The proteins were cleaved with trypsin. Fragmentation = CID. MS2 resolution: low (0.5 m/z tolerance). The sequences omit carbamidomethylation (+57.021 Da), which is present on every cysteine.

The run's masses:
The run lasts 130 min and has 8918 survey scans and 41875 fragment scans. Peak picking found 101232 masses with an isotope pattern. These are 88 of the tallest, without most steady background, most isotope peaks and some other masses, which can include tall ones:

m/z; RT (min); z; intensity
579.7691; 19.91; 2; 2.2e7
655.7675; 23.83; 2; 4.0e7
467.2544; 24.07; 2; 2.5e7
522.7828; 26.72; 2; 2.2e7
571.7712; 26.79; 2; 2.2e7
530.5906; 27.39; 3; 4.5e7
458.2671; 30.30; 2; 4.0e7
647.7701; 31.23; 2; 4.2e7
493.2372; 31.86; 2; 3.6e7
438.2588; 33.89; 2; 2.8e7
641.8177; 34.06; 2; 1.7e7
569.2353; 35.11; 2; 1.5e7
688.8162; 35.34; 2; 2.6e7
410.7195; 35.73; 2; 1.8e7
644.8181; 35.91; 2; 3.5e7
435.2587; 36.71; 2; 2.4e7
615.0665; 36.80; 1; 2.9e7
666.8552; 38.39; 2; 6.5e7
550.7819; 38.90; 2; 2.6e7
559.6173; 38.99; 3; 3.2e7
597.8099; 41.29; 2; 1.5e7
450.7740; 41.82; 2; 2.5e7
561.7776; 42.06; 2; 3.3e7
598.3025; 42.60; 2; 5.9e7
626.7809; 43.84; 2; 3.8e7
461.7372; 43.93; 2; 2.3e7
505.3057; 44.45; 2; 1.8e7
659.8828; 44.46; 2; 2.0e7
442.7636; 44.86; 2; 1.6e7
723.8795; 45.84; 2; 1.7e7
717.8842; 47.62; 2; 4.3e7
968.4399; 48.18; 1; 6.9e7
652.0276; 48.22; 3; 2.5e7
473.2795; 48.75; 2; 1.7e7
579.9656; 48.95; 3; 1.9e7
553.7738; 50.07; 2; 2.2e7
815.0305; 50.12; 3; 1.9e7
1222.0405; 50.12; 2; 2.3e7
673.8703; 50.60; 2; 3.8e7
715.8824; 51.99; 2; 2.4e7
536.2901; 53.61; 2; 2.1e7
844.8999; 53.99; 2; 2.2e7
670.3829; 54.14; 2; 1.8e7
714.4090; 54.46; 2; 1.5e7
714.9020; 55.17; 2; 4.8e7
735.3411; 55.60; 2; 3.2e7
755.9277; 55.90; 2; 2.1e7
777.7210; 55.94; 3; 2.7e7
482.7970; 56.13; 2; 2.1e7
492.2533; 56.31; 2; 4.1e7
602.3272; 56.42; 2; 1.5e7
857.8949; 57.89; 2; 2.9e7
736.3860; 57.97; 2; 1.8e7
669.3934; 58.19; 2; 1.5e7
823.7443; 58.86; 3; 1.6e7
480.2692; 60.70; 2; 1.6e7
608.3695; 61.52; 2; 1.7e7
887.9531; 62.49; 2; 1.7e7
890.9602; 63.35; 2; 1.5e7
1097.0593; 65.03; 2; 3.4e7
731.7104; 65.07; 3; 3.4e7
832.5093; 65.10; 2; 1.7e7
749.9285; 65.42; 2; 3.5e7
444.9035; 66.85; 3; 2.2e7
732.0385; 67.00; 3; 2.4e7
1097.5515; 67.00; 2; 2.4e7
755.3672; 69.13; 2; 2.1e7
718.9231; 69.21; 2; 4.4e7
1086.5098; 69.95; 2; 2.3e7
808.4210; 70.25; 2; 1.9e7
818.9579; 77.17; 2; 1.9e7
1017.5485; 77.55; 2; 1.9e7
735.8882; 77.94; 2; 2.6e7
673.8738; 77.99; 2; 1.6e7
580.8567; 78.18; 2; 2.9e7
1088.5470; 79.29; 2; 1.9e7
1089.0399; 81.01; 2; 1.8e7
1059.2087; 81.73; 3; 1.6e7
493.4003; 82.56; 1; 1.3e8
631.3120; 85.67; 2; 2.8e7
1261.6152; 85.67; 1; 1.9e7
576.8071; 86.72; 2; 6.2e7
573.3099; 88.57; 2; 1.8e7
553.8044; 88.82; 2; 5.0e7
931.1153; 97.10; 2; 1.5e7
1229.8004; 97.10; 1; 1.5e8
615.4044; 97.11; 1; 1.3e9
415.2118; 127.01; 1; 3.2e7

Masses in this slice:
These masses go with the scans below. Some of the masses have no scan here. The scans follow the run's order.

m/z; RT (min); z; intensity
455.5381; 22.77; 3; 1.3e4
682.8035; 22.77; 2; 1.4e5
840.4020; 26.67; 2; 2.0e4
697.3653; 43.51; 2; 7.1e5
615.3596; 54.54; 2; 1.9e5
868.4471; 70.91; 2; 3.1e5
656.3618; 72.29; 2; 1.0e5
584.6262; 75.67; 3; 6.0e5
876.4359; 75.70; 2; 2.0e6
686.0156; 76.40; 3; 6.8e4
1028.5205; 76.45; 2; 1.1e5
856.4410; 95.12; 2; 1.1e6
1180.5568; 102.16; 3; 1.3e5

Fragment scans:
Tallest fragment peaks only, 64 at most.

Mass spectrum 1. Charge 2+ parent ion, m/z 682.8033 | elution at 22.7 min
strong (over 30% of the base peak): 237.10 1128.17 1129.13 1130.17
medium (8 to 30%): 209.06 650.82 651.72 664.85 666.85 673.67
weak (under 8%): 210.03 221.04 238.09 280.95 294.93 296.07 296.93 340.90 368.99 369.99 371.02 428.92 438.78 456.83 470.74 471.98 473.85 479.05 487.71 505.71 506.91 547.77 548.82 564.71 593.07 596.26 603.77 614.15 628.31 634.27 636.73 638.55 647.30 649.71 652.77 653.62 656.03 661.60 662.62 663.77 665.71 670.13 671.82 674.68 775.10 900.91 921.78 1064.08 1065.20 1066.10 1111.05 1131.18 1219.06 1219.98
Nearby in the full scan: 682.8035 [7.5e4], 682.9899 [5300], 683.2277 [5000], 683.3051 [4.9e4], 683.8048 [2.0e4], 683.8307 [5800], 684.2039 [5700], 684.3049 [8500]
Candidate sequences:
1) HVPMYEEM(+15.99)ANK, probable
Peaks accounted for: 1128.17 is y9, 1129.13 is y9 M+1, 237.10 is b2, 209.06 is a2, 673.67 is p-H2O^2+, 564.71 is y9^2+, 628.31 is b5

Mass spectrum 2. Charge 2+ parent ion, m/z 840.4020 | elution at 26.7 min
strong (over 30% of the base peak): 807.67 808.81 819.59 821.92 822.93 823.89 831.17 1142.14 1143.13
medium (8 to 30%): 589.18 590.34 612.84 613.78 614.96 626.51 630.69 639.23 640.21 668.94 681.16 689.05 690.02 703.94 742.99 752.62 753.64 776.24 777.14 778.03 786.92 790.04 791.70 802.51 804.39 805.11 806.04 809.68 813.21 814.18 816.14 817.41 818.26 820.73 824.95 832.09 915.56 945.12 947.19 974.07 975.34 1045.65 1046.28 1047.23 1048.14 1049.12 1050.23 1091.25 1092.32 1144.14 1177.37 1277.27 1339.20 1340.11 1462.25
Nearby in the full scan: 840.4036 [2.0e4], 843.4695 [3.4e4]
Candidate sequences:
1) SSVETETNKDLEEAK, uncertain
Peaks accounted for: 831.17 is p-H2O^2+, 1047.23 is y9, 703.94 is y6 or y12^2+, 1091.25 is b10, 589.18 is y5, 639.23 is y11^2+, 814.18 is y7-H2O, 1092.32 is b10 M+1, 1462.25 is b13, 1277.27 is y11

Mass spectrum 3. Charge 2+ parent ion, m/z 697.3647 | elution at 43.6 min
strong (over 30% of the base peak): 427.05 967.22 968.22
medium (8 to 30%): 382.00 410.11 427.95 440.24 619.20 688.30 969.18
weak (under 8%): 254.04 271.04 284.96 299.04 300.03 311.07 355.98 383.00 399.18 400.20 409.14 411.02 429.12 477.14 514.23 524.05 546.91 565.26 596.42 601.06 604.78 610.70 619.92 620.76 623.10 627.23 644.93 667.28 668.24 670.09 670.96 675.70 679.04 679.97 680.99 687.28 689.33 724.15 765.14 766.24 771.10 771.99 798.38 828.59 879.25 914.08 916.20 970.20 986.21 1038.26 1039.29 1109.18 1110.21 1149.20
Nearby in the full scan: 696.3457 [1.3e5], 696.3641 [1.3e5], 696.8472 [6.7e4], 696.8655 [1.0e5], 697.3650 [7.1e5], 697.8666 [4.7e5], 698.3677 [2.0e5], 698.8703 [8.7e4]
Candidate sequences:
1) GVQAAPVTNFYAR, secure
Peaks accounted for: 967.22 is y8, 968.22 is y8 M+1, 427.05 is b5, 619.20 is y11^2+, 427.95 is b5 M+1, 410.11 is b5-NH3, 688.30 is p-H2O^2+, 355.98 is b4, 399.18 is a5, 284.96 is b3, 771.10 is y6, 1038.26 is y9, 623.10 is b7, 670.09 is y5, 771.99 is y6 M+1, 670.96 is y5 M+1, 411.02 is b5-NH3 M+1

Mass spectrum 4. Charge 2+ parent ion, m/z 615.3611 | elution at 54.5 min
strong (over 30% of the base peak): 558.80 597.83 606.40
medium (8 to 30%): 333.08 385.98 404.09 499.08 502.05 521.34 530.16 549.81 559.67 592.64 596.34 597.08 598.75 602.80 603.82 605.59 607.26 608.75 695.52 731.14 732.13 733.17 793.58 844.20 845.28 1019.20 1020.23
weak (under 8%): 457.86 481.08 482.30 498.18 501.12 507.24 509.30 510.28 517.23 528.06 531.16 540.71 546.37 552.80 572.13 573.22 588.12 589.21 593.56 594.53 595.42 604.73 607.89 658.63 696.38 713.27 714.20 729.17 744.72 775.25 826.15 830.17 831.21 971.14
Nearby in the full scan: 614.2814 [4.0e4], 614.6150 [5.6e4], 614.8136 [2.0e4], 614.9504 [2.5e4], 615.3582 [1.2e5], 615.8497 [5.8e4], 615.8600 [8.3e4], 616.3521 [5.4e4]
Candidate sequences:
1) LGSQLDVLASVK, secure
Peaks accounted for: 606.40 is p-H2O^2+, 558.80 is y11^2+, 731.14 is y7, 530.16 is y10^2+, 844.20 is y8, 597.08 is b6-NH3, 404.09 is y4, 499.08 is b5, 333.08 is y3, 385.98 is b4, 517.23 is y5, 481.08 is b5-H2O

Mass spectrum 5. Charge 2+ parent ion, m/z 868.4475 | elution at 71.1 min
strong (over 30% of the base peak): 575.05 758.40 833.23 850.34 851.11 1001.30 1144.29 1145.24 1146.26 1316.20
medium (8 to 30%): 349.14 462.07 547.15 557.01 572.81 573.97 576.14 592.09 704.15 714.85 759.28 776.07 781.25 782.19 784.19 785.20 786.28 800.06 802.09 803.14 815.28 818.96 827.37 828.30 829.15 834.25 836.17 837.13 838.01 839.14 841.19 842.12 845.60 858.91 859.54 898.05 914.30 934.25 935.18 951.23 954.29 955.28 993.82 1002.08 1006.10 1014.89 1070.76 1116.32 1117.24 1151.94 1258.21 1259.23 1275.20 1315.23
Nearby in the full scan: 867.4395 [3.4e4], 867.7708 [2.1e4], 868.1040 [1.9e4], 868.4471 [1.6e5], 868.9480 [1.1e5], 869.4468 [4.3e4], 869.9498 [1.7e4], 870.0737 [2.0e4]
Candidate sequences:
1) GYSLGNPLTEELLSSR, secure
Peaks accounted for: 1144.29 is y10, 758.40 is y14^2+, 575.05 is y5, 833.23 is y7, 349.14 is y3, 784.19 is b8-H2O, 704.15 is y6, 462.07 is y4, 573.97 is b6-H2O, 802.09 is b8, 714.85 is y13^2+, 834.25 is y7 M+1, 576.14 is y5 M+1, 592.09 is b6, 934.25 is y8, 859.54 is p-H2O^2+, 572.81 is y10^2+, 557.01 is y5-H2O, 815.28 is y7-H2O, 803.14 is b8 M+1

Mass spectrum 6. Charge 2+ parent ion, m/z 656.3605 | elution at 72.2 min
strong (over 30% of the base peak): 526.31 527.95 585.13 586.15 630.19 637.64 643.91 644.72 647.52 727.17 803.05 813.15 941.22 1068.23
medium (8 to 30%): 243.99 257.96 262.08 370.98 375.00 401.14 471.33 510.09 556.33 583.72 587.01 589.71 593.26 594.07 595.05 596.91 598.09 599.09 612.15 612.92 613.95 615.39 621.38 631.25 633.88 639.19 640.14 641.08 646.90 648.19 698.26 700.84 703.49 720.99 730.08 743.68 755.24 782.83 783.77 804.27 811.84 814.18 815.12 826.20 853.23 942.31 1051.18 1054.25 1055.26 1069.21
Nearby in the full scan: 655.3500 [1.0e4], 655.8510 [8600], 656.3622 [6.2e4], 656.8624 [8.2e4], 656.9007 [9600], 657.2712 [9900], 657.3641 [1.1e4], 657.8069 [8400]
Candidate sequences:
1) WALQDIPIMPK, secure
Peaks accounted for: 585.13 is y5, 527.95 is y9^2+, 727.17 is b6, 586.15 is y5 M+1, 647.52 is p-H2O^2+, 813.15 is y7, 941.22 is y8, 1068.23 is b9, 243.99 is y2, 1069.21 is b9 M+1, 1054.25 is y9, 370.98 is b3, 942.31 is y8 M+1, 257.96 is b2, 698.26 is y6, 814.18 is y7 M+1, 375.00 is y3

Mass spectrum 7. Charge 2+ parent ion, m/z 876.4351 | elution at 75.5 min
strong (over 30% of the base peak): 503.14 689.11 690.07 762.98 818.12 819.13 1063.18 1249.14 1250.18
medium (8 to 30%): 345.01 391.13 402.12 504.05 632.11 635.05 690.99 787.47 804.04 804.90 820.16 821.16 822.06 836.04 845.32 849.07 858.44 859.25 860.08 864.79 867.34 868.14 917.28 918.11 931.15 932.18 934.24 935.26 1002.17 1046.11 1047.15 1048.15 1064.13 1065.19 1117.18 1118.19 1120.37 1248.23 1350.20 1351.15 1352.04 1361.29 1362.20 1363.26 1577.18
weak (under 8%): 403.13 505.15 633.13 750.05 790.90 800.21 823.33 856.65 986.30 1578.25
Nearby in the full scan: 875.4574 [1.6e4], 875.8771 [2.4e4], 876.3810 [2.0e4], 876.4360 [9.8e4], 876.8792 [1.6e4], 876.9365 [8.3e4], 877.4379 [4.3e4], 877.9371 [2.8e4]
Candidate sequences:
1) NLYIMDALEGETGGIR, secure
Peaks accounted for: 689.11 is y7, 818.12 is y8, 690.07 is y7 M+1, 1249.14 is b11, 1063.18 is b9, 503.14 is y5, 762.98 is y14^2+, 819.13 is y8 M+1, 1250.18 is b11 M+1, 391.13 is b3, 934.24 is b8, 931.15 is y9, 1064.13 is b9 M+1, 867.34 is p-H2O^2+, 402.12 is y4, 1248.23 is y12, 1002.17 is y10, 1117.18 is y11, 632.11 is y6, 1046.11 is b9-NH3, 917.28 is b8-NH3, 1361.29 is y13, 935.26 is b8 M+1, 932.18 is y9 M+1, 1118.19 is y11 M+1, 821.16 is b7, 1362.20 is y13 M+1, 1120.37 is b10, 1350.20 is b12, 1351.15 is b12 M+1, 804.04 is b7-NH3, 345.01 is y3, 635.05 is b5, 918.11 is b8-NH3 M+1, 1047.15 is b9-NH3 M+1, 800.21 is y8-H2O, 403.13 is y4 M+1, 633.13 is y6 M+1, 750.05 is b6

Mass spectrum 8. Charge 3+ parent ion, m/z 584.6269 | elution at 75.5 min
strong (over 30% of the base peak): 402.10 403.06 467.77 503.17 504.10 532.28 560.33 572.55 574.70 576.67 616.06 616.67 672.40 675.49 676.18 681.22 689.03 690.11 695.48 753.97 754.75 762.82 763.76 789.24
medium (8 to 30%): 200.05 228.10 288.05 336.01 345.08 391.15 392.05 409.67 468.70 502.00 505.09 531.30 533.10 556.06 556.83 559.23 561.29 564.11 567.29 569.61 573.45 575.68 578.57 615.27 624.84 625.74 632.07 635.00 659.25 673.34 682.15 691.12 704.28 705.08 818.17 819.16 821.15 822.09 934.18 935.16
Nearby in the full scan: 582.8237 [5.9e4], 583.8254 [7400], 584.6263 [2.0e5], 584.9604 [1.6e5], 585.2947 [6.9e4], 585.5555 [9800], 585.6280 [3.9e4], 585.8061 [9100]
The same neutral mass as scan 7, in a different charge state and at about the same time. The peaks in common include that scan's b8, y3, y4, y5, y6, y7, y8 and y14^2+.
Candidate sequences:
1) NLYIMDALEGETGGIR, secure
Peaks accounted for: 762.82 is y14^2+, 689.03 is y7, 676.18 is b12^2+, 532.28 is b9^2+, 402.10 is y4, 467.77 is b8^2+, 789.24 is b15^2+, 504.10 is b4, 503.17 is y5, 690.11 is y7 M+1, 681.22 is y13^2+, 391.15 is b3, 345.08 is y3, 821.15 is b7, 409.67 is y8^2+, 228.10 is b2, 200.05 is a2, 502.00 is y10^2+, 635.00 is b5, 624.84 is y12^2+, 818.17 is y8, 578.57 is p-H2O^3+, 934.18 is b8, 505.09 is b4 M+1, 704.28 is b13^2+, 822.09 is b7 M+1, 632.07 is y6, 559.23 is y11^2+, 288.05 is y2

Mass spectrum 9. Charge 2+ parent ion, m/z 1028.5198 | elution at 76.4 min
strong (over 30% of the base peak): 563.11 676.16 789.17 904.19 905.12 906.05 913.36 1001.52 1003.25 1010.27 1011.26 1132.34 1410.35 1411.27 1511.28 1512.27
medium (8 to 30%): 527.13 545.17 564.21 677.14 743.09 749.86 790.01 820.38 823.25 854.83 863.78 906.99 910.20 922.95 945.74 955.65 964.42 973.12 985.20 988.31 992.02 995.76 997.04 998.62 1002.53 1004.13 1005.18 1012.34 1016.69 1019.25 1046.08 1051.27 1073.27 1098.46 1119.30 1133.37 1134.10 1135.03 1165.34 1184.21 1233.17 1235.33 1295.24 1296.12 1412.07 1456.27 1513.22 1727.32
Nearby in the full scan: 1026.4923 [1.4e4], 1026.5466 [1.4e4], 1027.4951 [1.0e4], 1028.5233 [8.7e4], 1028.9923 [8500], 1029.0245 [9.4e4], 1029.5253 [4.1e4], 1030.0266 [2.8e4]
Candidate sequences:
1) ETVSQTDYEVDLITTLTK, secure
Peaks accounted for: 563.11 is y5, 1132.34 is y10, 1003.25 is y9, 904.19 is y8, 1410.35 is y12, 1511.28 is y13, 913.36 is y16^2+, 676.16 is y6, 789.17 is y7, 1512.27 is y13 M+1, 1133.37 is y10 M+1, 1004.13 is y9 M+1, 1295.24 is y11, 1019.25 is p-H2O^2+, 1134.10 is b10-H2O, 863.78 is y15^2+, 1296.12 is y11 M+1, 985.20 is y9-H2O, 820.38 is y14^2+, 564.21 is y5 M+1, 677.14 is y6 M+1, 545.17 is b5 or y5-H2O, 743.09 is b7-H2O

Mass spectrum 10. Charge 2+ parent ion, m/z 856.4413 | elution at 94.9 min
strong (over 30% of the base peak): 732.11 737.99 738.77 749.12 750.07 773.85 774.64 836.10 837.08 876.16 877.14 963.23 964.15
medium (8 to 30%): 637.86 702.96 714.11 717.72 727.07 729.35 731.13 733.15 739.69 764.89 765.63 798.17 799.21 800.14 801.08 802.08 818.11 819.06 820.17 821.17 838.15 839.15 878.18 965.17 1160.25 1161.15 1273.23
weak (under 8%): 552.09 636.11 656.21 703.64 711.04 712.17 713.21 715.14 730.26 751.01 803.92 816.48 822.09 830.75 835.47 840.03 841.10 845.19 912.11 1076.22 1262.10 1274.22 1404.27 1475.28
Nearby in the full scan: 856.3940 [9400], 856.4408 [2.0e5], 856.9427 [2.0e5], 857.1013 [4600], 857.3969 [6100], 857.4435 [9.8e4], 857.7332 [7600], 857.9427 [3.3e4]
Candidate sequences:
1) TSVYNALSPQVLMAAF, secure
Peaks accounted for: 876.16 is y8, 963.23 is y9, 964.15 is y9 M+1, 877.14 is y8 M+1, 749.12 is b7, 836.10 is b8, 732.11 is b7-NH3, 731.13 is b7-H2O, 819.06 is b8-NH3, 818.11 is b8-H2O, 820.17 is b8-NH3 M+1, 1273.23 is b12, 1160.25 is b11, 1076.22 is y10, 552.09 is y5, 1274.22 is b12 M+1, 636.11 is b6

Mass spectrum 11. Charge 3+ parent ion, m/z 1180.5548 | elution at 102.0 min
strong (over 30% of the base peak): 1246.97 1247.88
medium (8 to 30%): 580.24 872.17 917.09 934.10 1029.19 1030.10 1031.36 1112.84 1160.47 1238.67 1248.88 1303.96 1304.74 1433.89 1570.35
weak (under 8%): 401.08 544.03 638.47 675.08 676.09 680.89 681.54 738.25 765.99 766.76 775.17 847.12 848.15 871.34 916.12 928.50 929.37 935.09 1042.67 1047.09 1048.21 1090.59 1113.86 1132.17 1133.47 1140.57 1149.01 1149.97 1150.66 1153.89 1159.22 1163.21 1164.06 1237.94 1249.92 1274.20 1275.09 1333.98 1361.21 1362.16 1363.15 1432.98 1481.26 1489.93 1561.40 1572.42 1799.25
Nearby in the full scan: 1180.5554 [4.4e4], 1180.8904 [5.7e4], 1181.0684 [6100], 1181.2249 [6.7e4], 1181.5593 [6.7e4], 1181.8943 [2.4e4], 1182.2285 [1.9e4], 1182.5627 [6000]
Candidate sequences:
1) (-17.03)-QSLSYLDGSLPGDYGFDPLGLSDPEGTGGFIEPR, probable
Peaks accounted for: 1246.97 is y24^2+, 1031.36 is y20^2+, 1303.96 is y25^2+ or b25^2+, 580.24 is y11^2+, 1570.35 is b31^2+, 1112.84 is y21^2+, 1133.47 is b22^2+, 1561.40 is b31-H2O^2+, 871.34 is y17^2+, 1489.93 is y29^2+, 401.08 is y3, 681.54 is y13^2+

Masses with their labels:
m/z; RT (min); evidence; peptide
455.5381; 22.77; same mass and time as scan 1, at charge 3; HVPMYEEM(+15.99)ANK
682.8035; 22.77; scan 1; HVPMYEEM(+15.99)ANK
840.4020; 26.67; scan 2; SSVETETNKDLEEAK (uncertain)
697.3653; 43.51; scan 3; GVQAAPVTNFYAR
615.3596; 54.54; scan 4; LGSQLDVLASVK
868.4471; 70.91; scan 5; GYSLGNPLTEELLSSR
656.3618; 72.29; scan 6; WALQDIPIMPK
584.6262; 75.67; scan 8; NLYIMDALEGETGGIR
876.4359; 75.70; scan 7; NLYIMDALEGETGGIR
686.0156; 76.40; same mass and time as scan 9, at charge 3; ETVSQTDYEVDLITTLTK
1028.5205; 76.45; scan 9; ETVSQTDYEVDLITTLTK
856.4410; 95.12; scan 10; TSVYNALSPQVLMAAF
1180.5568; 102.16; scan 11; (-17.03)-QSLSYLDGSLPGDYGFDPLGLSDPEGTGGFIEPR